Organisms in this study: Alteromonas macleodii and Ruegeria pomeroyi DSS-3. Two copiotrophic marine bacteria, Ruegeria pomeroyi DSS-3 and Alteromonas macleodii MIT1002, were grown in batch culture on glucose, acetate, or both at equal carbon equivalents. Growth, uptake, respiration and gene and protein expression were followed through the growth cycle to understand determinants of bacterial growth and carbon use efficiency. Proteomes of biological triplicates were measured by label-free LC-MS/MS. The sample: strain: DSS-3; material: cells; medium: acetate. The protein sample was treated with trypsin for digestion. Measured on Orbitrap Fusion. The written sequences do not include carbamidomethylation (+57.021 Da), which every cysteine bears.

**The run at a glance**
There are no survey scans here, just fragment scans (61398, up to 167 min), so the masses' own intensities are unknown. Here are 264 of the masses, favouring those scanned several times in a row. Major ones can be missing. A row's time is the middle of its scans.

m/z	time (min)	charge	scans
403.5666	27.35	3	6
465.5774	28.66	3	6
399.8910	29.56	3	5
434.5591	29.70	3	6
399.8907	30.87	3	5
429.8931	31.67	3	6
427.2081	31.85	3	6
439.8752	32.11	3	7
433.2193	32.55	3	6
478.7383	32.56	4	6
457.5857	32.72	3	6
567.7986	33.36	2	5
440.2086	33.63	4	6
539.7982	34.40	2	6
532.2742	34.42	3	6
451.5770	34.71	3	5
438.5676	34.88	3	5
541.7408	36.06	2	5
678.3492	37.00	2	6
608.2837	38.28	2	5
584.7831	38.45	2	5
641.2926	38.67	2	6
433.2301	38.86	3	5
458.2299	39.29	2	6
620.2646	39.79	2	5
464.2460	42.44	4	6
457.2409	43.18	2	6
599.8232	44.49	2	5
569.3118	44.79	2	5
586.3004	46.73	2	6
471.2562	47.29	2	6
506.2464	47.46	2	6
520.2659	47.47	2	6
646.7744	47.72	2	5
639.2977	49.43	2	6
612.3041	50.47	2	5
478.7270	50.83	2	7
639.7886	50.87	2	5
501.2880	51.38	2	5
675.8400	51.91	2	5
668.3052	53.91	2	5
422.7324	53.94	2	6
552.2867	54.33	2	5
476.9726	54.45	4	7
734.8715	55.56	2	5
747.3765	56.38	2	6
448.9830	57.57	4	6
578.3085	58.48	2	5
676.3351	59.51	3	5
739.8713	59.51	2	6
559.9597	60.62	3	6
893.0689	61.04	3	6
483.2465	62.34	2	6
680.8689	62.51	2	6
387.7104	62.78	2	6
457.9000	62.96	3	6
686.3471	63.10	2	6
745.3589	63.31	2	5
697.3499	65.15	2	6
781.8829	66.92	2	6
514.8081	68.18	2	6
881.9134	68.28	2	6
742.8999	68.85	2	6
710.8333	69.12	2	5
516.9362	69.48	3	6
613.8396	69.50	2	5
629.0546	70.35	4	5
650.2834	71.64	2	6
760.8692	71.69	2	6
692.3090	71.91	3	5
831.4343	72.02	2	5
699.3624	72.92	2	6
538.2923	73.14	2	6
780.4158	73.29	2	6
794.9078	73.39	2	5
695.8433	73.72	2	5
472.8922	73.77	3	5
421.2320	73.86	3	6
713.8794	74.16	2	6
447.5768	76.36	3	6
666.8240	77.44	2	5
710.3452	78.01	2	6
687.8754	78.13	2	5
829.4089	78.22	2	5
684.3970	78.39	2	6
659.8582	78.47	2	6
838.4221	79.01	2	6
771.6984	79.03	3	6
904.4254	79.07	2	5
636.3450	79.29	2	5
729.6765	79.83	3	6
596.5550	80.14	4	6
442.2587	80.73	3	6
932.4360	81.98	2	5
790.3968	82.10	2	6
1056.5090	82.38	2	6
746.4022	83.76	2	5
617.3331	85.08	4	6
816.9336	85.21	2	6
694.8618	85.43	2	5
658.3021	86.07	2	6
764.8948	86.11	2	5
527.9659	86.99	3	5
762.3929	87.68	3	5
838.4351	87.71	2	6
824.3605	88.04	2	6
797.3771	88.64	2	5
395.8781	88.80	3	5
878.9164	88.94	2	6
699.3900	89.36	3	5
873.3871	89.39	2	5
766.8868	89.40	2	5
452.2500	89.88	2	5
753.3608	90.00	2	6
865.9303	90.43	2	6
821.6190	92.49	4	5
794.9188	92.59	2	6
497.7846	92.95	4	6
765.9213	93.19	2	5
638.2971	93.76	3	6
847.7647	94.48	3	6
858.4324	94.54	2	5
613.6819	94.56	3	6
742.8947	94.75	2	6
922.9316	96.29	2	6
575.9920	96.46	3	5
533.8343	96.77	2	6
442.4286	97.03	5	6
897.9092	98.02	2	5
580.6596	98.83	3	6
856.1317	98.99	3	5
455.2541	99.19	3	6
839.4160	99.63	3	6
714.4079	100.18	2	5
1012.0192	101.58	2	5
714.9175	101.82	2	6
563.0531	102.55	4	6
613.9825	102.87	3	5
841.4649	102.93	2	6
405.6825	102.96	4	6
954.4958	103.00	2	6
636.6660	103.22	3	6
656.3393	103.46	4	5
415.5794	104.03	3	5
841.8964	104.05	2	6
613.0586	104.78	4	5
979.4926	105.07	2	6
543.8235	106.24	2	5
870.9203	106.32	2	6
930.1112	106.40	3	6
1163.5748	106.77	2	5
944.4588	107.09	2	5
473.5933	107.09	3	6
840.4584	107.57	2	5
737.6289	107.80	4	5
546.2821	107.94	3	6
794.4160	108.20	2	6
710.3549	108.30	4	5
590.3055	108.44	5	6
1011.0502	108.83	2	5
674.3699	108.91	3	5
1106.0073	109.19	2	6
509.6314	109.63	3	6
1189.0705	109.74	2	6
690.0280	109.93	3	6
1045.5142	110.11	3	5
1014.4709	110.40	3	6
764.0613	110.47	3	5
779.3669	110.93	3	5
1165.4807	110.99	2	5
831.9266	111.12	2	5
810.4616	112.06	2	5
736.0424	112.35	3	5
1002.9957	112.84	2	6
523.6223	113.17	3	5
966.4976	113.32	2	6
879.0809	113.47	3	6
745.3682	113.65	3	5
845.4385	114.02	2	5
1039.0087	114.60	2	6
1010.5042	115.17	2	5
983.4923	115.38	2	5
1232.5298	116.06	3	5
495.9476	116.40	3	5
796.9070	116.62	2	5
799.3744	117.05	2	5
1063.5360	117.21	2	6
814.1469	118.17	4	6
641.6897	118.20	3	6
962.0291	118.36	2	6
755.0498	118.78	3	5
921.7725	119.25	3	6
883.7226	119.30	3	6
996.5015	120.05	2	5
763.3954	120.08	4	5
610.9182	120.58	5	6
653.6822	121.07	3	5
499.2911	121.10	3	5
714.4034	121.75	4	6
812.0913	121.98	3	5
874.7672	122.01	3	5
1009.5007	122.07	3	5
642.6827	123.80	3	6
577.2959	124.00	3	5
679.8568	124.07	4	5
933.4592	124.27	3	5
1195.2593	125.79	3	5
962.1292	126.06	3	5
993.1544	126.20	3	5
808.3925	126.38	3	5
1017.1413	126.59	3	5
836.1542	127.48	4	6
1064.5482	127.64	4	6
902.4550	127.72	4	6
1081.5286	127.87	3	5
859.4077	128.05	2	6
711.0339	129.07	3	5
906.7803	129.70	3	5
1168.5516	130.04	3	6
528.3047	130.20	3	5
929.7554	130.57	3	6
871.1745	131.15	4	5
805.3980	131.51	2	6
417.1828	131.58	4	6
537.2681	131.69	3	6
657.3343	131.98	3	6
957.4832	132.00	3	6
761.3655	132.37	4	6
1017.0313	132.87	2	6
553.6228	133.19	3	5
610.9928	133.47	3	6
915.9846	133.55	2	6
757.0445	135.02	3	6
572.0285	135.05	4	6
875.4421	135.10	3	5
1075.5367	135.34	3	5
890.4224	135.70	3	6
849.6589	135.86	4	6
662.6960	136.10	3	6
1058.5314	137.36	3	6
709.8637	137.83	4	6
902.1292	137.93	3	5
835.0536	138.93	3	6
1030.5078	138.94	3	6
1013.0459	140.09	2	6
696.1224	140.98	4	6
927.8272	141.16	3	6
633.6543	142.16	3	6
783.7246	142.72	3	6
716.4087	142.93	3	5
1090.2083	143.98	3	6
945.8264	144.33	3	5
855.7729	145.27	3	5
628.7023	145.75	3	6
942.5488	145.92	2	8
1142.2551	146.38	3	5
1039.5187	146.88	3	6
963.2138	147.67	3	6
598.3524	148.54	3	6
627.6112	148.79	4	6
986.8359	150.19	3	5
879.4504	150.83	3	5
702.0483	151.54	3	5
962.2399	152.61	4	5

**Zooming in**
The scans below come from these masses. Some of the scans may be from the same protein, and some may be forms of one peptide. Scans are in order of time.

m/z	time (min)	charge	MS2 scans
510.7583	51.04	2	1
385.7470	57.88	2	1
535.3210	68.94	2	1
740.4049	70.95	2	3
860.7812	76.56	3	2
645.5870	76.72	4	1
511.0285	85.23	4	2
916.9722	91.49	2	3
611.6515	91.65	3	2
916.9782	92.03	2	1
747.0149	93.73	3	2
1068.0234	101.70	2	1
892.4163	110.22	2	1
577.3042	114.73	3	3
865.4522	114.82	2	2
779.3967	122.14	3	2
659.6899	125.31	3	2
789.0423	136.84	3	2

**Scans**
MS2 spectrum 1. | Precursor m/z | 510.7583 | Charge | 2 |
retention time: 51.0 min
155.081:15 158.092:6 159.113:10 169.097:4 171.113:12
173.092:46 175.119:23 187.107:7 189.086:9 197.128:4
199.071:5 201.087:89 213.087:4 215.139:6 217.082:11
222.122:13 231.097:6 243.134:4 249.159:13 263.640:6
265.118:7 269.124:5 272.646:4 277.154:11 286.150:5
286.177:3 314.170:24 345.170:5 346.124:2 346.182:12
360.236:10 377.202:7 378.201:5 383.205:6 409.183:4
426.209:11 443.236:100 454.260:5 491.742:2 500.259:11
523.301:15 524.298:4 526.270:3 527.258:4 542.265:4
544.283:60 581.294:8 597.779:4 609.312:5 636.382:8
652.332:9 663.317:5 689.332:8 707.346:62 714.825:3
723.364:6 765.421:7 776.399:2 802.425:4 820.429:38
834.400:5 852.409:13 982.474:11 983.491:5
Fragment assignments: y1+ 175.119 | y4+ 346.182 | y5+ 443.236 | y5++ 222.122 | y6+ 544.283 | y6++ 272.646 | y7+ 707.346 | y8+ 820.429 | b2+ 201.087 | b3+ 314.170 | y1-NH3+ 158.092 | y5-NH3+ 426.209 | y6-H2O+ 526.270 | y6-NH3+ 527.258 | y6-H2O++ 263.640 | y7-H2O+ 689.332 | y7-H2O++ 345.170 | y8-H2O+ 802.425 | a2+ 173.092 | a3+ 286.177 | int. PG 155.081 | int. EL-CO 215.139 | int. EL 243.134 | int. LY-CO 249.159 | int. YT 265.118 | int. PGGG 269.124 | int. LY 277.154 | int. LYT 378.201
Call: AELYTPGGGR
Est. probability: 0.99
Source protein: Hydrolase, carbon-nitrogen family (SPOA0076, Q5LLF1)

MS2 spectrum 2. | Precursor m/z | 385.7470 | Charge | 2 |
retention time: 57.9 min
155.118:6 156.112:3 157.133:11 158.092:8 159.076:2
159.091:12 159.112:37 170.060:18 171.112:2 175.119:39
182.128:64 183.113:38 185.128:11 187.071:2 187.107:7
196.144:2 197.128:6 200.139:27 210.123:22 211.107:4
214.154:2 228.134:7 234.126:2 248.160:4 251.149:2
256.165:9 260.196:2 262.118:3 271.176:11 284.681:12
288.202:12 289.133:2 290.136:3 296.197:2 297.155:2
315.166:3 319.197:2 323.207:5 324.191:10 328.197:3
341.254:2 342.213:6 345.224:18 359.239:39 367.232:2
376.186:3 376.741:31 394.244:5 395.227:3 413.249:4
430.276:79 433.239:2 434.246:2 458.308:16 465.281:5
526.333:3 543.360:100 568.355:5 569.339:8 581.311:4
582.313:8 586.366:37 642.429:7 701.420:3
Fragment assignments: y1+ 175.119 | y2+ 288.202 | y3+ 359.239 | y4+ 430.276 | y5+ 543.360 | y6+ 642.429 | b2+ 228.134 | y1-NH3+ 158.092 | y2-NH3+ 271.176 | y3-NH3+ 342.213 | y4-NH3+ 413.249 | y5-NH3+ 526.333 | b2-H2O+ 210.123 | b2-NH3+ 211.107 | b3-H2O+ 323.207 | b3-NH3+ 324.191 | b4-H2O+ 394.244 | b4-NH3+ 395.227 | b5-H2O+ 465.281 | a2+ 200.139 | p-H2O++ 376.741 | int. LA-CO 157.133 | int. LA 185.128 | int. LAA 256.165
Call: QVLAAIR
Est. probability: 0.98
Source protein: Phosphoribosylformylglycinamidine cyclo-ligase (purM, Q5LRF9)
Looks chimeric with: SVQIGIR (2+), giving b2+ 187.107 | b3+ 315.166 | y3+ 345.224 | y4+ 458.308 | y5+ 586.366

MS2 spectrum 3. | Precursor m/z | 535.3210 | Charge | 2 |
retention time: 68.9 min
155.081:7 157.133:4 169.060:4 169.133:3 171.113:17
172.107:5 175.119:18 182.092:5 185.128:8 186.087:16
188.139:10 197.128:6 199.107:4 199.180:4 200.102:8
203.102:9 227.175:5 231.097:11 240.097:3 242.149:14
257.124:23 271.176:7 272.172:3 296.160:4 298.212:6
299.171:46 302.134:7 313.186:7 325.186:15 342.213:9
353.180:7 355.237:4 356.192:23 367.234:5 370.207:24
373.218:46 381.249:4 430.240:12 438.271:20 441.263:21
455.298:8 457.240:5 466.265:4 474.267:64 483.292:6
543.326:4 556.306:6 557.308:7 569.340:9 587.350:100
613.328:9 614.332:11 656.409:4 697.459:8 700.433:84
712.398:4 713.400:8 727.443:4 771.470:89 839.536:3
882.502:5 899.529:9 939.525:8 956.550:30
Fragment assignments: y1+ 175.119 | y3+ 373.218 | y4+ 474.267 | y5+ 587.350 | y6+ 700.433 | y7+ 771.470 | y8+ 899.529 | y9+ 956.550 | b2+ 171.113 | b3+ 299.171 | b4+ 370.207 | b5+ 483.292 | y3-NH3+ 356.192 | y4-NH3+ 457.240 | y5-H2O+ 569.340 | y8-NH3+ 882.502 | y8-H2O++ 441.263 | y9-NH3+ 939.525 | b4-NH3+ 353.180 | b5-NH3+ 466.265 | a3+ 271.176 | a4+ 342.213 | a5+ 455.298 | int. AL-CO 157.133 | int. QA-CO 172.107 | int. AL 185.128 | int. GQ 186.087 | int. TP 199.107 | int. LL-CO 199.180 | int. QA 200.102 | int. LL 227.175 | int. GQA 257.124 | int. ALL 298.212 | int. QAL 313.186
Call: LGQALLTPTR
Est. probability: 0.99
Source protein: Phosphoribosylformylglycinamidine cyclo-ligase (purM, Q5LRF9)
Looks chimeric with: GALLVGPPGTGK (2+), giving b3+ 242.149 | y6+ 556.306 | y7+ 613.328 | y8+ 712.398

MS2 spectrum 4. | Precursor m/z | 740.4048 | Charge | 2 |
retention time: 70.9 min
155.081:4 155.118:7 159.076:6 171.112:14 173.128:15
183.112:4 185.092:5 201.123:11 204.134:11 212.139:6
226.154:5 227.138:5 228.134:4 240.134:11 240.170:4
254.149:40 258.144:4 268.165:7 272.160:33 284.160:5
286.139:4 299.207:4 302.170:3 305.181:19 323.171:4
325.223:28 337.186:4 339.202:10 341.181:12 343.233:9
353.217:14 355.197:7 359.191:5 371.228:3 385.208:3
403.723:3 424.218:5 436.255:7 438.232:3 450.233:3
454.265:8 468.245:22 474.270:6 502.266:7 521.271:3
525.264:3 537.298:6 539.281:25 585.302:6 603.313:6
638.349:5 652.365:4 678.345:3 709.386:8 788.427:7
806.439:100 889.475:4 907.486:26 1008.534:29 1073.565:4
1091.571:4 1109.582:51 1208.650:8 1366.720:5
Fragment assignments: y2+ 204.134 | y3+ 305.181 | y4+ 468.245 | y5+ 539.281 | y6+ 652.365 | y7+ 709.386 | y7++ 355.197 | y8+ 806.439 | y8++ 403.723 | y9+ 907.486 | y10+ 1008.534 | y11+ 1109.582 | y12+ 1208.650 | y14+ 1366.720 | b2+ 171.112 | b3+ 272.160 | b4+ 371.228 | y4-H2O+ 450.233 | y5-H2O+ 521.271 | y8-H2O+ 788.427 | y9-H2O+ 889.475 | y11-H2O+ 1091.571 | b3-H2O+ 254.149 | b4-H2O+ 353.217 | b5-H2O+ 454.265 | a4+ 343.233 | int. PG 155.081 | int. GT 159.076 | int. TV-CO 173.128 | int. TV-H2O 183.112 | int. TV 201.123 | int. GTV-H2O 240.134 | int. GTV 258.144 | int. PGI 268.165 | int. TVT-H2O 284.160 | int. TVT 302.170 | int. PGIA 339.202 | int. GTVT 359.191 | int. PGIAY 502.266 | int. PGIAYT 603.313
Call: IGTVTTTPGIAYTGK
Est. probability: 0.99
Source protein: Phosphoribosylformylglycinamidine cyclo-ligase (purM, Q5LRF9)

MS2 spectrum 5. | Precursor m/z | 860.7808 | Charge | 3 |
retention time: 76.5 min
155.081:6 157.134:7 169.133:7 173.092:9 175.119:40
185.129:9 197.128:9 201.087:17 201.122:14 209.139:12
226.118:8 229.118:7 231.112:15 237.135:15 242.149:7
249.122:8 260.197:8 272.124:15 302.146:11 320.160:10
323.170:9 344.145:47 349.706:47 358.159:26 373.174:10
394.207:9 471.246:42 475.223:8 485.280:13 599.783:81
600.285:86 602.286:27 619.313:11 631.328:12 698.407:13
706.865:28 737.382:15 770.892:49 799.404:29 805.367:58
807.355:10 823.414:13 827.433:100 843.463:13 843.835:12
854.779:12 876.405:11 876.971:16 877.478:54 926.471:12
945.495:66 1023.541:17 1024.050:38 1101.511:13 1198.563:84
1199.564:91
Fragment assignments: y1+ 175.119 | y4+ 485.280 | y6+ 698.407 | y6++ 349.706 | y14++ 706.865 | y16++ 770.892 | y17++ 827.433 | y18++ 876.971 | y19++ 945.495 | y21++ 1023.541 | b2+ 185.129 | b3+ 242.149 | b9+ 926.471 | y12-NH3++ 619.313 | a2+ 157.134 | p-NH3+++ 854.779 | int. YGV 320.160 | y18++ isotope 877.478 | y21++ isotope 1024.050
Call: LAGEYGVHVLGASAPVSTGDGRPVNR at M+1
Est. probability: 0.90
Source protein: Hydrolase, carbon-nitrogen family (SPOA0076, Q5LLF1)

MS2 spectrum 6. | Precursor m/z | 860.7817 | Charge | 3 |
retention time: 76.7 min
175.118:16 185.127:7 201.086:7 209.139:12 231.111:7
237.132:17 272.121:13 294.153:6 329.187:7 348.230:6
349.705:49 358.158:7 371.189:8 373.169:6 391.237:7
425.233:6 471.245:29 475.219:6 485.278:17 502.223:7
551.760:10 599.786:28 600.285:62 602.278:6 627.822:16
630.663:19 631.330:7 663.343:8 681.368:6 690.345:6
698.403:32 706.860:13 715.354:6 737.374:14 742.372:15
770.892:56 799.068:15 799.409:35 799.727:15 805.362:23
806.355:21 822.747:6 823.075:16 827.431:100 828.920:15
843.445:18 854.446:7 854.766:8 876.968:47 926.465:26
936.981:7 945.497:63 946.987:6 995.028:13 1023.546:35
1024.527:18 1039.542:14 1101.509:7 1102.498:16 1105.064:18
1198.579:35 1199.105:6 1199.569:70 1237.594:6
Fragment assignments: y1+ 175.118 | y4+ 485.278 | y6+ 698.403 | y6++ 349.705 | y14++ 706.860 | y15++ 742.372 | y16++ 770.892 | y17++ 827.431 | y18++ 876.968 | y19++ 945.497 | y20++ 995.028 | y21++ 1023.546 | y22++ 1105.064 | y24+++ 799.068 | y25+++ 822.747 | b2+ 185.127 | b4+ 371.189 | b7+ 690.345 | b9+ 926.465 | b10+ 1039.542 | b13++ 627.822 | b14++ 663.343 | y6-NH3+ 681.368 | y19-NH3++ 936.981 | p-H2O+++ 854.446 | p-NH3+++ 854.766 | int. VH-CO 209.139 | int. VH 237.132 | int. GVH 294.153 | y24+++ isotope 799.409 | y25+++ isotope 823.075
Call: LAGEYGVHVLGASAPVSTGDGRPVNR at M+1
Est. probability: 0.99
Source protein: Hydrolase, carbon-nitrogen family (SPOA0076, Q5LLF1)

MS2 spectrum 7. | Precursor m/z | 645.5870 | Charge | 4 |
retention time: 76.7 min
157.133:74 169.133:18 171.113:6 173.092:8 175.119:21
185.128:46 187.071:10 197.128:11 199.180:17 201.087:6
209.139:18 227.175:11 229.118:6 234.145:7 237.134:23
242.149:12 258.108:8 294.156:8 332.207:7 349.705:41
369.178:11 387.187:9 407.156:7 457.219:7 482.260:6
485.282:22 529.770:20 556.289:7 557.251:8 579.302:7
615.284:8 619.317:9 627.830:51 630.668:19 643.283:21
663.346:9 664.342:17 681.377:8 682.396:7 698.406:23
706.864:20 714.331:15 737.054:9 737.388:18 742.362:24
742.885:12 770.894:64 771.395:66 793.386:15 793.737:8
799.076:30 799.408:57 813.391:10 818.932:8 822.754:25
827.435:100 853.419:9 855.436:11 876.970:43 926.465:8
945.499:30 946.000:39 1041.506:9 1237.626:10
Fragment assignments: y1+ 175.119 | y4+ 485.282 | y6+ 698.406 | y6++ 349.705 | y10++ 529.770 | y11++ 579.302 | y14++ 706.864 | y16++ 770.894 | y17++ 827.435 | y18++ 876.970 | y19++ 945.499 | y19+++ 630.668 | y22+++ 737.054 | y24+++ 799.076 | y25+++ 822.754 | b2+ 185.128 | b3+ 242.149 | b9+ 926.465 | b13++ 627.830 | b14++ 663.346 | y6-NH3+ 681.377 | y8-NH3+ 853.419 | y10-NH3+ 1041.506 | y12-NH3+ 1237.626 | y12-NH3++ 619.317 | a2+ 157.133 | int. PV-CO 169.133 | int. LG 171.113 | int. GE 187.071 | int. PV 197.128 | int. VH-CO 209.139 | int. VH 237.134 | int. AGE 258.108 | int. GVH 294.156 | int. GEYG 407.156 | int. YGVH 457.219 | y22+++ isotope 737.388 | y16++ isotope 771.395 | y24+++ isotope 799.408 | y19++ isotope 946.000
Call: LAGEYGVHVLGASAPVSTGDGRPVNR
Est. probability: 0.99
Source protein: Hydrolase, carbon-nitrogen family (SPOA0076, Q5LLF1)

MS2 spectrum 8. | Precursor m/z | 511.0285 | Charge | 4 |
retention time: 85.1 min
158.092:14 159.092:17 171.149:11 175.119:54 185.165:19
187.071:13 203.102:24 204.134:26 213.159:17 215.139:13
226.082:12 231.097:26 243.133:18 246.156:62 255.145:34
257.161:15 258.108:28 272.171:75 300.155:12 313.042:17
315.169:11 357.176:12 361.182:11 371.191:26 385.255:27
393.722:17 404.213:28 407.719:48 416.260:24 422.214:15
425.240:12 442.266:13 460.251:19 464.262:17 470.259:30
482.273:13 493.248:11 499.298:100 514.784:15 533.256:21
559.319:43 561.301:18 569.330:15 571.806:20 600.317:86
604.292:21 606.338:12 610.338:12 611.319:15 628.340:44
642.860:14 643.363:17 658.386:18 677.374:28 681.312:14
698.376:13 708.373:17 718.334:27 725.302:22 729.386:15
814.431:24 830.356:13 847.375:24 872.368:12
Fragment assignments: y1+ 175.119 | y2+ 272.171 | y3+ 385.255 | y4+ 499.298 | y5+ 628.340 | y6+ 729.386 | b5+ 422.214 | b6+ 493.248 | b7+ 606.338 | b8+ 677.374 | b9+ 814.431 | b9++ 407.719 | b10++ 464.262 | b11++ 514.784 | b13++ 571.806 | b14++ 600.317 | y2-NH3+ 255.145 | y4-NH3+ 482.273 | y5-NH3+ 611.319 | b16-H2O++ 698.376 | a3+ 158.092 | int. TE-CO 203.102 | int. IT 215.139 | int. TE 231.097 | int. ENL 357.176
Call: AGGVHALAHITGGGLTENLPR
Est. probability: 0.99
Source protein: Phosphoribosylformylglycinamidine cyclo-ligase (purM, Q5LRF9)
Looks chimeric with: AGELVVIENAEAEGK (3+), giving y2+ 204.134 | b3+ 258.108 | b4+ 371.191 | y4+ 404.213 | b5+ 470.259 | y5+ 533.256 | b6+ 569.330 | y6+ 604.292 | y7+ 718.334 | y8+ 847.375

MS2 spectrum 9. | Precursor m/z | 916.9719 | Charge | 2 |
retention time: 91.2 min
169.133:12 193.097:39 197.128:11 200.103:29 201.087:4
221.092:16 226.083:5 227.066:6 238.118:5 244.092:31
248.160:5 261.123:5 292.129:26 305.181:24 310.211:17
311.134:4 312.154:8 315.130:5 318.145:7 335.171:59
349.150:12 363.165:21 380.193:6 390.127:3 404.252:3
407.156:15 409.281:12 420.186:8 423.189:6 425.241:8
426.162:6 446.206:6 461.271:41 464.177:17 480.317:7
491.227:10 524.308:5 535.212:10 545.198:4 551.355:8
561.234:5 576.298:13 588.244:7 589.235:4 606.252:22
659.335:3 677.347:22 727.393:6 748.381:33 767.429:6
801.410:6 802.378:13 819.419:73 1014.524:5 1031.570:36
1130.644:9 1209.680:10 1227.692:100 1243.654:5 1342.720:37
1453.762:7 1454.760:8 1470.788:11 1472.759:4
Fragment assignments: y2+ 248.160 | y3+ 305.181 | y4+ 404.252 | y5+ 461.271 | y6+ 576.298 | y7+ 677.347 | y8+ 748.381 | y9+ 819.419 | y11+ 1031.570 | y12+ 1130.644 | y13+ 1227.692 | y14+ 1342.720 | y15+ 1470.788 | b3+ 200.103 | b4+ 363.165 | b5+ 491.227 | b6+ 606.252 | b8+ 802.378 | b10+ 1014.524 | y7-H2O+ 659.335 | y9-H2O+ 801.410 | y13-H2O+ 1209.680 | y15-NH3+ 1453.762 | b6-H2O+ 588.244 | a4+ 335.171 | int. PV-CO 169.133 | int. GY-CO 193.097 | int. PV 197.128 | int. GY 221.092 | int. QD 244.092 | int. YQ 292.129 | int. PVL 310.211 | int. DPV 312.154 | int. GYQ 349.150 | int. YQD 407.156 | int. PVLV 409.281 | int. AGYQ 420.186 | int. DPVL 425.241 | int. GYQD 464.177 | int. PVLVA 480.317 | int. PVLVAA 551.355 | y15-NH3+ isotope 1454.760
Call: AAGYQDPVLVAATDGVGTK
Est. probability: 0.99
Source protein: Phosphoribosylformylglycinamidine cyclo-ligase (purM, Q5LRF9)

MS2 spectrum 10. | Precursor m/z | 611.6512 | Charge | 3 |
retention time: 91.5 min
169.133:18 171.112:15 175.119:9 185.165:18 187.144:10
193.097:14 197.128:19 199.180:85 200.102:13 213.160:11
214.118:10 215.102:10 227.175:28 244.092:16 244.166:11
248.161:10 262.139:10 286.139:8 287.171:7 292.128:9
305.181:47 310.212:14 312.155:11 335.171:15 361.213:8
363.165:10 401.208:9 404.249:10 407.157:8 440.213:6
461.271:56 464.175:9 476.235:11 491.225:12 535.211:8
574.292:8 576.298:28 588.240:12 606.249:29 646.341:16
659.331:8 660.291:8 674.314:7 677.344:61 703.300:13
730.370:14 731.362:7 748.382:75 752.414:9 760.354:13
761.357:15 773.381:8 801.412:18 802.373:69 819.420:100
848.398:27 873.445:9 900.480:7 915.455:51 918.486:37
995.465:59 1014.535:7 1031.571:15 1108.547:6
Same neutral mass as scan 9, at another charge and at about the same time. The peaks in common include scan 9's y3+, y4+, y5+, y6+, y7+, y8+, y9+ and y11+.
Fragment assignments: y2+ 248.161 | y3+ 305.181 | y4+ 404.249 | y5+ 461.271 | y6+ 576.298 | y7+ 677.344 | y8+ 748.382 | y9+ 819.420 | y10+ 918.486 | y11+ 1031.571 | b3+ 200.102 | b4+ 363.165 | b5+ 491.225 | b6+ 606.249 | b7+ 703.300 | b8+ 802.373 | b9+ 915.455 | y3-H2O+ 287.171 | y7-H2O+ 659.331 | y8-H2O+ 730.370 | y8-NH3+ 731.362 | y9-H2O+ 801.412 | y9-H2O++ 401.208 | y10-H2O+ 900.480 | b6-H2O+ 588.240 | a4+ 335.171 | int. PV-CO 169.133 | int. VA 171.112 | int. VL-CO 185.165 | int. PV 197.128 | int. VL 213.160 | int. GVG 214.118 | int. QD 244.092 | int. YQ 292.128 | int. PVL 310.212 | int. DPV 312.155 | int. YQD 407.157 | int. QDPV 440.213 | int. GYQD 464.175
Call: AAGYQDPVLVAATDGVGTK
Est. probability: 0.99
Source protein: Phosphoribosylformylglycinamidine cyclo-ligase (purM, Q5LRF9)

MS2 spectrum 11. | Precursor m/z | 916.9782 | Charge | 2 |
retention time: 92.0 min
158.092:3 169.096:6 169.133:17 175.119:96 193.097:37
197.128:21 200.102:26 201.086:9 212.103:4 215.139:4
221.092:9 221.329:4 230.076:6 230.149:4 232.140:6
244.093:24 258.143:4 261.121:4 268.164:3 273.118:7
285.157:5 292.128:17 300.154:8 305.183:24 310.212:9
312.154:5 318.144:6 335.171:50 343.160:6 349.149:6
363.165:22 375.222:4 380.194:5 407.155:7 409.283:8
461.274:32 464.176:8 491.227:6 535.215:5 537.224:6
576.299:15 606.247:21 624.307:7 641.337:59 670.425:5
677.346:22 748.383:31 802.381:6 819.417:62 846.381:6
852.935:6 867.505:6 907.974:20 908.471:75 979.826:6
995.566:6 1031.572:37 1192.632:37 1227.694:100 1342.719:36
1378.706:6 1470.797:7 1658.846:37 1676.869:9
Same neutral mass as scan 10, in a different charge state. Recurring here: scan 10's b8+, y3+, y5+, y6+, y7+, y8+, y9+ and y11+.
Fragment assignments: y3+ 305.183 | y5+ 461.274 | y6+ 576.299 | y7+ 677.346 | y8+ 748.383 | y9+ 819.417 | y11+ 1031.572 | y13+ 1227.694 | y14+ 1342.719 | y15+ 1470.797 | b3+ 200.102 | b4+ 363.165 | b5+ 491.227 | b6+ 606.247 | b8+ 802.381 | y2-H2O+ 230.149 | a4+ 335.171 | p-H2O++ 907.974 | p-NH3++ 908.471 | int. PV-CO 169.133 | int. GY-CO 193.097 | int. PV 197.128 | int. GY 221.092 | int. QD 244.093 | int. VGT 258.143 | int. YQ 292.128 | int. PVL 310.212 | int. DPV 312.154 | int. GYQ 349.149 | int. YQD 407.155 | int. PVLV 409.283 | int. GYQD 464.176
Call: AAGYQDPVLVAATDGVGTK
Est. probability: 0.90
Source protein: Phosphoribosylformylglycinamidine cyclo-ligase (purM, Q5LRF9)

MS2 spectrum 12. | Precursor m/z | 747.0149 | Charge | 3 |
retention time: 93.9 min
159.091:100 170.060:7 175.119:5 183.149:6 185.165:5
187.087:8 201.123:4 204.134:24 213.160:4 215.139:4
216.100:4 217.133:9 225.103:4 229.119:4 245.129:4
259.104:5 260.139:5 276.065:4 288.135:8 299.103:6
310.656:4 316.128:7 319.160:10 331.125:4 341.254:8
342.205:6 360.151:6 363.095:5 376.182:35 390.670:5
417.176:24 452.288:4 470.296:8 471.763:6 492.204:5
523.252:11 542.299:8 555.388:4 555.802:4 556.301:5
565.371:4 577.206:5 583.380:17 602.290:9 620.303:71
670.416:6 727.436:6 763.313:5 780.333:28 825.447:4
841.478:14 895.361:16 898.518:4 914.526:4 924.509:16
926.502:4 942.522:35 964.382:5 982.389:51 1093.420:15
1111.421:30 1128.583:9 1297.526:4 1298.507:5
Fragment assignments: y2+ 204.134 | y3+ 319.160 | y4+ 376.182 | y5+ 523.252 | y6+ 620.303 | y6++ 310.656 | y7+ 780.333 | y7++ 390.670 | y8+ 895.361 | y9+ 982.389 | y10+ 1111.421 | y11+ 1297.526 | b3+ 341.254 | b4+ 470.296 | b5+ 583.380 | b6+ 670.416 | b7+ 727.436 | b8+ 841.478 | b9+ 942.522 | b9++ 471.763 | y6-H2O+ 602.290 | y7-NH3+ 763.313 | y9-H2O+ 964.382 | y10-H2O+ 1093.420 | b4-H2O+ 452.288 | b5-H2O+ 565.371 | b9-H2O+ 924.509 | b10-H2O++ 555.802 | a5+ 555.388 | a9+ 914.526 | int. LV-CO 185.165 | int. IS 201.123 | int. LV 213.160 | int. PF-CO 217.133 | int. VE 229.119 | int. PF 245.129 | int. SGN 259.104 | int. TW-CO 260.139 | int. DC 276.065 | int. TW 288.135 | int. WE 316.128 | int. LVE 342.205 | int. SGNT 360.151 | int. SDC 363.095 | int. TWE 417.176 | imm W 159.091 | b10-H2O++ isotope 556.301
Call: KLVEISGNTWESDCPFGDGK
Est. probability: 0.99
Source protein: Phosphoribosylformylglycinamidine cyclo-ligase (purM, Q5LRF9)

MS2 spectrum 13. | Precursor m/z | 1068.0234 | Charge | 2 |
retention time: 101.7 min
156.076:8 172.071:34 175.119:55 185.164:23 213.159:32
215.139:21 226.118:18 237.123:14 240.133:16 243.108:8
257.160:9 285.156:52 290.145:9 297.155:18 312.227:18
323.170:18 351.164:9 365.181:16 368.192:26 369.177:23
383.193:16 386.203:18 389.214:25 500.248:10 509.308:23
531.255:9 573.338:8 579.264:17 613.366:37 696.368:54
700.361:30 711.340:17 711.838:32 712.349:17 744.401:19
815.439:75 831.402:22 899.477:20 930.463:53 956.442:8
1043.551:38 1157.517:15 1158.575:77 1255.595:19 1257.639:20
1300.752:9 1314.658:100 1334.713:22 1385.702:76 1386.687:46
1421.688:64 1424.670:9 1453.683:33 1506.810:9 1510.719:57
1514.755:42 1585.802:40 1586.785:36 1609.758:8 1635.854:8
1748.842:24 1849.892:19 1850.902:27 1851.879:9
Fragment assignments: y1+ 175.119 | y2+ 290.145 | y3+ 389.214 | y5+ 573.338 | y7+ 744.401 | y8+ 815.439 | y9+ 930.463 | y10+ 1043.551 | y11+ 1158.575 | y12+ 1257.639 | y13+ 1314.658 | y14+ 1385.702 | y15+ 1514.755 | y17+ 1748.842 | y18+ 1849.892 | b2+ 172.071 | b3+ 285.156 | b4+ 386.203 | b4-H2O+ 368.192 | b4-NH3+ 369.177 | b5-H2O+ 531.255 | a3+ 257.160 | int. LV-CO 185.164 | int. LV 213.159 | int. IT 215.139 | int. AGN 243.108 | y18+ isotope 1850.902
Call: NGITYAEAGVDIDAGNALVDR at M+1
Est. probability: 0.99
Source protein: Phosphoribosylformylglycinamidine cyclo-ligase (purM, Q5LRF9)

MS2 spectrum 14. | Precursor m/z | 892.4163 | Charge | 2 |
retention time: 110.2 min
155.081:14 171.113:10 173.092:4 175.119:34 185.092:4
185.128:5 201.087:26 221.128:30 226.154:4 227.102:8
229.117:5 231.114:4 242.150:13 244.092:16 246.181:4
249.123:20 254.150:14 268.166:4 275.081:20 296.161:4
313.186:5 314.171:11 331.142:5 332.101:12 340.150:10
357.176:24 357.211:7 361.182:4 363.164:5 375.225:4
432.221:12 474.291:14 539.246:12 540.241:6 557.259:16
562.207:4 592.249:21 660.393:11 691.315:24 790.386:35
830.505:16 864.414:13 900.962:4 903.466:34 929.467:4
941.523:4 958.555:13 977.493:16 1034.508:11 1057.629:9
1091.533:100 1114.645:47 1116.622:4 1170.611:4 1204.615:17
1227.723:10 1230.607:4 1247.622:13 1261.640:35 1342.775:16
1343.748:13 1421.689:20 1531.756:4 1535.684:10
Fragment assignments: y1+ 175.119 | y3+ 361.182 | y4+ 432.221 | y5+ 592.249 | y6+ 691.315 | y7+ 790.386 | y8+ 903.466 | y9+ 1034.508 | y10+ 1091.533 | y11+ 1204.615 | y12+ 1261.640 | b2+ 249.123 | b3+ 363.164 | b2-H2O+ 231.114 | b5-H2O+ 562.207 | a2+ 221.128 | int. GI 171.113 | int. NC 275.081 | int. CGI 331.142 | int. NCG 332.101
Call: TFNCGIGMIVVCAADR
Est. probability: 0.99
Source protein: Phosphoribosylformylglycinamidine cyclo-ligase (purM, Q5LRF9)
Looks chimeric with: EALQDIGVQGLSVVEVK (2+), giving b2+ 201.087 | y2+ 246.181 | b3+ 314.171 | y3+ 375.225 | y4+ 474.291 | b5+ 557.259 | y6+ 660.393 | y9+ 958.555 | y10+ 1057.629 | y11+ 1114.645 | y12+ 1227.723

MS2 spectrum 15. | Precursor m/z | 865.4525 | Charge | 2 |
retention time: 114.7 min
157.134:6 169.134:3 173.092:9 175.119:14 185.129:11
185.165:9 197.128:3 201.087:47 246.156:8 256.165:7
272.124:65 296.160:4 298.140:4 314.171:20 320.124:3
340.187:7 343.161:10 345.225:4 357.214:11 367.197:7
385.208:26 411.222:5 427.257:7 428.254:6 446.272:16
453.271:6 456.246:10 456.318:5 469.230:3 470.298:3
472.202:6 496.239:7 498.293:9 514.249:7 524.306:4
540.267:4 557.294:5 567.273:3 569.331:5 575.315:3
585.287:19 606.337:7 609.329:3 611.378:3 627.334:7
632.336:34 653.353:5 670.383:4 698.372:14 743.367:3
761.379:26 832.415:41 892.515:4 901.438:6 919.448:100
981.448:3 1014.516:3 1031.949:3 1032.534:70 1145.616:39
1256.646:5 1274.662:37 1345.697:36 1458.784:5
Fragment assignments: y1+ 175.119 | y2+ 246.156 | y3+ 345.225 | y4+ 446.272 | y5+ 575.315 | y6+ 632.336 | y7+ 761.379 | y8+ 832.415 | y9+ 919.448 | y10+ 1032.534 | y11+ 1145.616 | y12+ 1274.662 | y13+ 1345.697 | y14+ 1458.784 | b2+ 201.087 | b3+ 272.124 | b4+ 385.208 | b5+ 456.246 | b6+ 585.287 | b7+ 698.372 | y7-H2O+ 743.367 | y9-H2O+ 901.438 | y10-H2O+ 1014.516 | y12-H2O+ 1256.646 | b4-H2O+ 367.197 | b6-H2O+ 567.273 | a2+ 173.092 | a4+ 357.214 | a6+ 557.294 | int. AL-CO 157.134 | int. AL 185.129 | int. ALA 256.165 | int. EAL-H2O 296.160 | int. EAL 314.171 | int. LAEL 427.257
Call: AEALAELLSAEGETVAR
Est. probability: 0.99
Source protein: Phosphoribosylformylglycinamidine cyclo-ligase (purM, Q5LRF9)

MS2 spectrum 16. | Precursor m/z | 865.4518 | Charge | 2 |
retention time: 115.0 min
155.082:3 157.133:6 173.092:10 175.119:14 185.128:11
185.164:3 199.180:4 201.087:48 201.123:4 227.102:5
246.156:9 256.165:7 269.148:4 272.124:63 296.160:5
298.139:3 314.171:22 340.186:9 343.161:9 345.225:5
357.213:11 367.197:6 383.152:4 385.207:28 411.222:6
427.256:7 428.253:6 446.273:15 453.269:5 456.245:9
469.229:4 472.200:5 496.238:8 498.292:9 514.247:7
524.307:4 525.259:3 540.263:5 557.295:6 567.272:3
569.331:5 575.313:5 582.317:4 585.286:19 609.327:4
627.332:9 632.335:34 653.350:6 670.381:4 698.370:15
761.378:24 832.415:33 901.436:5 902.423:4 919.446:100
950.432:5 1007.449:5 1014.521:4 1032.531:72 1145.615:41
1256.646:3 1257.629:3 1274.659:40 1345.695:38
The same precursor as scan 15 and at about the same time. Recurring here: scan 15's y6+, y7+, y8+, y9+, y10+, y11+, y12+ and y13+.
Fragment assignments: y1+ 175.119 | y2+ 246.156 | y3+ 345.225 | y4+ 446.273 | y5+ 575.313 | y6+ 632.335 | y7+ 761.378 | y8+ 832.415 | y9+ 919.446 | y10+ 1032.531 | y11+ 1145.615 | y12+ 1274.659 | y13+ 1345.695 | b2+ 201.087 | b3+ 272.124 | b4+ 385.207 | b5+ 456.245 | b6+ 585.286 | b7+ 698.370 | y9-H2O+ 901.436 | y9-NH3+ 902.423 | y10-H2O+ 1014.521 | y12-H2O+ 1256.646 | y12-NH3+ 1257.629 | b4-H2O+ 367.197 | b6-H2O+ 567.272 | a2+ 173.092 | a4+ 357.213 | a5+ 428.253 | a6+ 557.295 | int. AL-CO 157.133 | int. AL 185.128 | int. LS 201.123 | int. ALA 256.165 | int. EAL-H2O 296.160 | int. EAL 314.171 | int. LAEL 427.256
Call: AEALAELLSAEGETVAR
Est. probability: 0.99
Source protein: Phosphoribosylformylglycinamidine cyclo-ligase (purM, Q5LRF9)

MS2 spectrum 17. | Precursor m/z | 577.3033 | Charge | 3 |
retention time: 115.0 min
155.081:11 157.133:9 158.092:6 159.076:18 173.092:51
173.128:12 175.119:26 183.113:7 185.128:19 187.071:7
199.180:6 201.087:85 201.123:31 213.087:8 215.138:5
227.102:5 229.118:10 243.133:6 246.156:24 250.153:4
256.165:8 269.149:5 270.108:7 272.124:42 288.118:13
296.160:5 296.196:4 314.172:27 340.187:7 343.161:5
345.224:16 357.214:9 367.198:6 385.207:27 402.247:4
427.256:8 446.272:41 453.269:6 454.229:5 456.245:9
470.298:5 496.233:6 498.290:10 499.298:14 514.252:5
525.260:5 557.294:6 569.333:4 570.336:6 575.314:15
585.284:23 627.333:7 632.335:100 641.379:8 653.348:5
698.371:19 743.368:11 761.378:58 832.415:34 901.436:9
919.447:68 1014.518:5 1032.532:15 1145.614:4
The same neutral mass as scan 16, at another charge and at about the same time. The peaks in common include that scan's y4+, y5+, y6+, y7+, y8+, y9+, y10+ and y11+.
Fragment assignments: y1+ 175.119 | y2+ 246.156 | y3+ 345.224 | y4+ 446.272 | y5+ 575.314 | y6+ 632.335 | y7+ 761.378 | y8+ 832.415 | y9+ 919.447 | y10+ 1032.532 | y11+ 1145.614 | b2+ 201.087 | b3+ 272.124 | b4+ 385.207 | b5+ 456.245 | b6+ 585.284 | b7+ 698.371 | y1-NH3+ 158.092 | y7-H2O+ 743.368 | y9-H2O+ 901.436 | y10-H2O+ 1014.518 | b4-H2O+ 367.198 | a2+ 173.092 | a4+ 357.214 | a6+ 557.294 | int. AL-CO 157.133 | int. SA 159.076 | int. LS-CO 173.128 | int. LS-H2O 183.113 | int. AL 185.128 | int. EG 187.071 | int. LS 201.123 | int. EL-CO 215.138 | int. EL 243.133 | int. ALA 256.165 | int. SAE-H2O 270.108 | int. SAE 288.118 | int. EAL-H2O 296.160 | int. EAL 314.172 | int. LAEL 427.256
Call: AEALAELLSAEGETVAR
Est. probability: 0.99
Source protein: Phosphoribosylformylglycinamidine cyclo-ligase (purM, Q5LRF9)

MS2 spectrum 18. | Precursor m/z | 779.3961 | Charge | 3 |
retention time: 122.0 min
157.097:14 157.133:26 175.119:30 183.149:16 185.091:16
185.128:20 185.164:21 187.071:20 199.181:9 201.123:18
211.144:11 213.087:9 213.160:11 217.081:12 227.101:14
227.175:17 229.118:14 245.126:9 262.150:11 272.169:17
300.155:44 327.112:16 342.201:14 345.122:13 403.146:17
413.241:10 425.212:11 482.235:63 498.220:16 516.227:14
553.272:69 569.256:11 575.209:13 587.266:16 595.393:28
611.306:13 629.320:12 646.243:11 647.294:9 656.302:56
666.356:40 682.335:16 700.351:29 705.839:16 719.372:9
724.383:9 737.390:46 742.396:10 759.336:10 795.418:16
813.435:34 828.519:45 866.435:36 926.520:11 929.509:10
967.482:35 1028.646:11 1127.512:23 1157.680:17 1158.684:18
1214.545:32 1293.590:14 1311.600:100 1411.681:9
Fragment assignments: y1+ 175.119 | y2+ 262.150 | y3+ 425.212 | y4+ 482.235 | y5+ 553.272 | y6+ 666.356 | y7+ 737.390 | y8+ 866.435 | y9+ 967.482 | y10+ 1127.512 | y11+ 1214.545 | y12+ 1311.600 | y12++ 656.302 | y13++ 705.839 | b2+ 185.128 | b6+ 587.266 | b7+ 700.351 | b8+ 813.435 | b9+ 926.520 | y2-NH3+ 245.126 | y12-H2O+ 1293.590 | y12-H2O++ 647.294 | b6-H2O+ 569.256 | b7-H2O+ 682.335 | b8-H2O+ 795.418 | a2+ 157.133 | int. PS-CO 157.097 | int. PS 185.091 | int. LV-CO 185.164 | int. AD 187.071 | int. IL-CO 199.181 | int. LS 201.123 | int. LV 213.160 | int. SE 217.081 | int. IL 227.175 | int. DI 229.118 | int. ADI 300.155 | int. PSC-H2O 327.112 | int. DIL 342.201 | int. PSC 345.122 | int. SEAD 403.146 | int. ADIL 413.241 | int. PSCTE 575.209
Call: ALSEADILLVPSCTEALAGYSR
Est. probability: 0.98
Source protein: Hydrolase, carbon-nitrogen family (SPOA0076, Q5LLF1)

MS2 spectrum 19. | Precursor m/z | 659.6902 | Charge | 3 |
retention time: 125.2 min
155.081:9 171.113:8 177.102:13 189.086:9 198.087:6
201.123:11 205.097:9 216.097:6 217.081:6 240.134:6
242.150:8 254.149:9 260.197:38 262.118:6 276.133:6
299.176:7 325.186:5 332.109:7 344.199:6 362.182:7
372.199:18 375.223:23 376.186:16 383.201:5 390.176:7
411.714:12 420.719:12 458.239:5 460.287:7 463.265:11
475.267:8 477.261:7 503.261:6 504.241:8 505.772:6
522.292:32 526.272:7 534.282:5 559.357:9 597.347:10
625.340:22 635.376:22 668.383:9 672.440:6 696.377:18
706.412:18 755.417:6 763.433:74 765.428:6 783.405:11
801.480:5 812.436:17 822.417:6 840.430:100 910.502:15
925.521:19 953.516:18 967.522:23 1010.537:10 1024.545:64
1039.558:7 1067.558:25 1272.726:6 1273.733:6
Fragment assignments: y2+ 260.197 | y3+ 375.223 | y4+ 522.292 | y5+ 635.376 | y6+ 706.412 | y7+ 763.433 | y8+ 910.502 | y9+ 967.522 | y10+ 1024.545 | b2+ 216.097 | b3+ 372.199 | b5+ 526.272 | b6+ 625.340 | b7+ 696.377 | b8+ 783.405 | b9+ 840.430 | b9++ 420.719 | b10+ 953.516 | b10++ 477.261 | b11+ 1010.537 | b11++ 505.772 | b12+ 1067.558 | b12++ 534.282 | b2-H2O+ 198.087 | b8-H2O++ 383.201 | b9-H2O+ 822.417 | b9-H2O++ 411.714 | a6+ 597.347 | a7+ 668.383 | a8+ 755.417 | a9+ 812.436 | a10+ 925.521 | a12+ 1039.558 | int. PG 155.081 | int. VA 171.113 | int. GF-CO 177.102 | int. GF 205.097 | int. GAL 242.150 | int. PGV 254.149 | int. GGF 262.118 | int. FGA 276.133 | int. PGVA 325.186 | int. LFD 376.186
Call: TNRPGVASGLGGFGALFDLK
Est. probability: 0.99
Source protein: Phosphoribosylformylglycinamidine cyclo-ligase (purM, Q5LRF9)
Looks chimeric with: SEDLEKPFVQELVTLAR (3+), giving b2+ 217.081 | b3+ 332.109 | y4+ 460.287 | y5+ 559.357 | y6+ 672.440 | y7+ 801.480 | y11+ 1272.726

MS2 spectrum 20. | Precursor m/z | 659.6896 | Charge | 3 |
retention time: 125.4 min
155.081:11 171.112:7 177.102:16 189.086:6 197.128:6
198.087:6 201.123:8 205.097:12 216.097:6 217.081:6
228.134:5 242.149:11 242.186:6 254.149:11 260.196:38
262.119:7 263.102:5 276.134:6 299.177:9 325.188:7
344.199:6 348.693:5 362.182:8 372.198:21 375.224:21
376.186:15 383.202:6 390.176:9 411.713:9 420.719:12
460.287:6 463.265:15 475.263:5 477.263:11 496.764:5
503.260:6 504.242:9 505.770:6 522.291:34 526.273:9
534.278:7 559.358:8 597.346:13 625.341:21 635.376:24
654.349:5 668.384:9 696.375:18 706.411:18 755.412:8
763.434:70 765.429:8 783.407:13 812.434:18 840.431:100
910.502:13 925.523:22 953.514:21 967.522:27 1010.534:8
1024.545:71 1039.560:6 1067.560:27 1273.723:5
The same precursor as scan 19 and at about the same time. The peaks in common include that scan's y3+, y4+, y5+, y6+, y7+, y8+, y9+ and y10+.
Fragment assignments: y2+ 260.196 | y3+ 375.224 | y4+ 522.291 | y5+ 635.376 | y6+ 706.411 | y7+ 763.434 | y8+ 910.502 | y9+ 967.522 | y10+ 1024.545 | b2+ 216.097 | b3+ 372.198 | b5+ 526.273 | b6+ 625.341 | b7+ 696.375 | b7++ 348.693 | b8+ 783.407 | b9+ 840.431 | b9++ 420.719 | b10+ 953.514 | b10++ 477.263 | b11+ 1010.534 | b11++ 505.770 | b12+ 1067.560 | b12++ 534.278 | y2-H2O+ 242.186 | y9-H2O++ 475.263 | b2-H2O+ 198.087 | b8-H2O++ 383.202 | b9-H2O++ 411.713 | b11-H2O++ 496.764 | a6+ 597.346 | a7+ 668.384 | a8+ 755.412 | a9+ 812.434 | a10+ 925.523 | a12+ 1039.560 | int. PG 155.081 | int. VA 171.112 | int. GF-CO 177.102 | int. GF 205.097 | int. GVA 228.134 | int. GAL 242.149 | int. PGV 254.149 | int. GGF 262.119 | int. FD 263.102 | int. FGA 276.134 | int. PGVA 325.188 | int. LFD 376.186
Call: TNRPGVASGLGGFGALFDLK
Est. probability: 0.99
Source protein: Phosphoribosylformylglycinamidine cyclo-ligase (purM, Q5LRF9)

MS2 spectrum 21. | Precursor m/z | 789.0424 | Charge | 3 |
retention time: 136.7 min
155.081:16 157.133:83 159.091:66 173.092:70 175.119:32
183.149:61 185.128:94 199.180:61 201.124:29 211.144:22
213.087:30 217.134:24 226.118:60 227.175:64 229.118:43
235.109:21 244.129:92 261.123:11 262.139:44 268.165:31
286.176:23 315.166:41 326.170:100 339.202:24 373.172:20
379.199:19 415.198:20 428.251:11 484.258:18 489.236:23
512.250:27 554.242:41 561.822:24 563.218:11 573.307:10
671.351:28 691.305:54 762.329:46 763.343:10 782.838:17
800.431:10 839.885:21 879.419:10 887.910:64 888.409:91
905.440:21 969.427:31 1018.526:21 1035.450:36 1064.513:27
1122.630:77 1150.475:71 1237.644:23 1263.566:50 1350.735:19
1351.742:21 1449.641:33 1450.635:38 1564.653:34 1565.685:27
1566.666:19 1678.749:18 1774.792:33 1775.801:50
Fragment assignments: y2+ 262.139 | y4+ 554.242 | y5+ 691.305 | y6+ 762.329 | y8+ 1035.450 | y9+ 1150.475 | y10+ 1263.566 | y11+ 1449.641 | y12+ 1564.653 | y12++ 782.838 | y14+ 1774.792 | y14++ 887.910 | y15++ 969.427 | b2+ 185.128 | b3+ 286.176 | b5+ 428.251 | y2-H2O+ 244.129 | y3-H2O+ 373.172 | b3-H2O+ 268.165 | b4-H2O+ 339.202 | b6-H2O+ 573.307 | a2+ 157.133 | int. AT-H2O 155.081 | int. AT 173.092 | int. PL-CO 183.149 | int. LD-CO 201.124 | int. PL 211.144 | int. LD 229.118 | int. AY 235.109 | int. YP 261.123 | int. ATAA 315.166 | int. PLD 326.170 | int. LDW 415.198 | int. YPLD 489.236 | int. PLDW 512.250 | imm W 159.091 | y14++ isotope 888.409 | y11+ isotope 1450.635 | y14+ isotope 1775.801
Call: IATAAYPLDWLDSWAHYEDK
Est. probability: 0.99
Source protein: Hydrolase, carbon-nitrogen family (SPOA0076, Q5LLF1)

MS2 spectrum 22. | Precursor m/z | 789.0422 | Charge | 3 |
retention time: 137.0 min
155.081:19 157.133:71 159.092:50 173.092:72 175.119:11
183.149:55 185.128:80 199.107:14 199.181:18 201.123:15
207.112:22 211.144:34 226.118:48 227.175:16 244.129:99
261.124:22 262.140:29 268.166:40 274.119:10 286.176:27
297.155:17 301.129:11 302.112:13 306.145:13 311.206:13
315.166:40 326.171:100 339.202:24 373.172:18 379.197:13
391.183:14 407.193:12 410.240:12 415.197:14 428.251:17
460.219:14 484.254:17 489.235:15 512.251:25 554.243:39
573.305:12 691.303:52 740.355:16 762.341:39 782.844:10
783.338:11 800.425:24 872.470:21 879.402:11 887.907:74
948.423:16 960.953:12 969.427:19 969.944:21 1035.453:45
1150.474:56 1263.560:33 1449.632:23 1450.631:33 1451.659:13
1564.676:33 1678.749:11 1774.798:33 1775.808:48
Same precursor as scan 21 and at about the same time. Shared peaks include scan 21's y9+, y10+, y11+, y12+, y12++, y14+, y14++ and y15++.
Fragment assignments: y2+ 262.140 | y3+ 391.183 | y4+ 554.243 | y5+ 691.303 | y6+ 762.341 | y7+ 948.423 | y8+ 1035.453 | y9+ 1150.474 | y10+ 1263.560 | y11+ 1449.632 | y12+ 1564.676 | y12++ 782.844 | y14+ 1774.798 | y14++ 887.907 | y15++ 969.427 | b2+ 185.128 | b3+ 286.176 | b5+ 428.251 | y2-H2O+ 244.129 | y3-H2O+ 373.172 | y14-NH3++ 879.402 | b3-H2O+ 268.166 | b4-H2O+ 339.202 | b5-H2O+ 410.240 | b6-H2O+ 573.305 | a2+ 157.133 | int. AT-H2O 155.081 | int. AT 173.092 | int. PL-CO 183.149 | int. PL 211.144 | int. YP 261.124 | int. SW 274.119 | int. HY 301.129 | int. DW 302.112 | int. AAY 306.145 | int. ATAA 315.166 | int. PLD 326.171 | int. TAAY 407.193 | int. LDW 415.197 | int. YPLD 489.235 | int. PLDW 512.251 | int. PLDWLD 740.355 | imm W 159.092 | y11+ isotope 1450.631 | y14+ isotope 1775.808
Call: IATAAYPLDWLDSWAHYEDK
Est. probability: 0.99
Source protein: Hydrolase, carbon-nitrogen family (SPOA0076, Q5LLF1)

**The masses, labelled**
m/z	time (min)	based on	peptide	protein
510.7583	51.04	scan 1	AELYTPGGGR	Hydrolase, carbon-nitrogen family (Q5LLF1)
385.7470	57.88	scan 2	QVLAAIR	purM
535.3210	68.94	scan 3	LGQALLTPTR	purM
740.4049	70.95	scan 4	IGTVTTTPGIAYTGK	purM
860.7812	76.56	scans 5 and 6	LAGEYGVHVLGASAPVSTGDGRPVNR at M+1	Hydrolase, carbon-nitrogen family (Q5LLF1)
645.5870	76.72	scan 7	LAGEYGVHVLGASAPVSTGDGRPVNR	Hydrolase, carbon-nitrogen family (Q5LLF1)
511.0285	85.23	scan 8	AGGVHALAHITGGGLTENLPR	purM
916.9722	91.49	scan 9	AAGYQDPVLVAATDGVGTK	purM
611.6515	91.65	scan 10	AAGYQDPVLVAATDGVGTK	purM
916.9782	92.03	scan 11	AAGYQDPVLVAATDGVGTK	purM
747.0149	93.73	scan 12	KLVEISGNTWESDCPFGDGK	purM
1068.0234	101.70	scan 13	NGITYAEAGVDIDAGNALVDR at M+1	purM
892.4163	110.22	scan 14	TFNCGIGMIVVCAADR	purM
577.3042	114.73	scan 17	AEALAELLSAEGETVAR	purM
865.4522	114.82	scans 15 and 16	AEALAELLSAEGETVAR	purM
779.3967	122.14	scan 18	ALSEADILLVPSCTEALAGYSR	Hydrolase, carbon-nitrogen family (Q5LLF1)
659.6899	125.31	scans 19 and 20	TNRPGVASGLGGFGALFDLK	purM
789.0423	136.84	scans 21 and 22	IATAAYPLDWLDSWAHYEDK	Hydrolase, carbon-nitrogen family (Q5LLF1)

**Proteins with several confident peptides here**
- Scans 1, 5, 6, 7, 18, 21 and 22: 4 peptides of Hydrolase, carbon-nitrogen family (SPOA0076, Q5LLF1). These scans cover residues 3-22, 81-116 and 166-187 of its 298 residues.
- Scans 2, 3, 4, 8, 9, 10, 11, 12, 13, 14, 15, 16, 17, 19 and 20: 10 peptides of Phosphoribosylformylglycinamidine cyclo-ligase (purM, Q5LRF9). These scans cover residues 6-26, 34-72, 200-229, 234-261 and 299-346 of its 348 residues.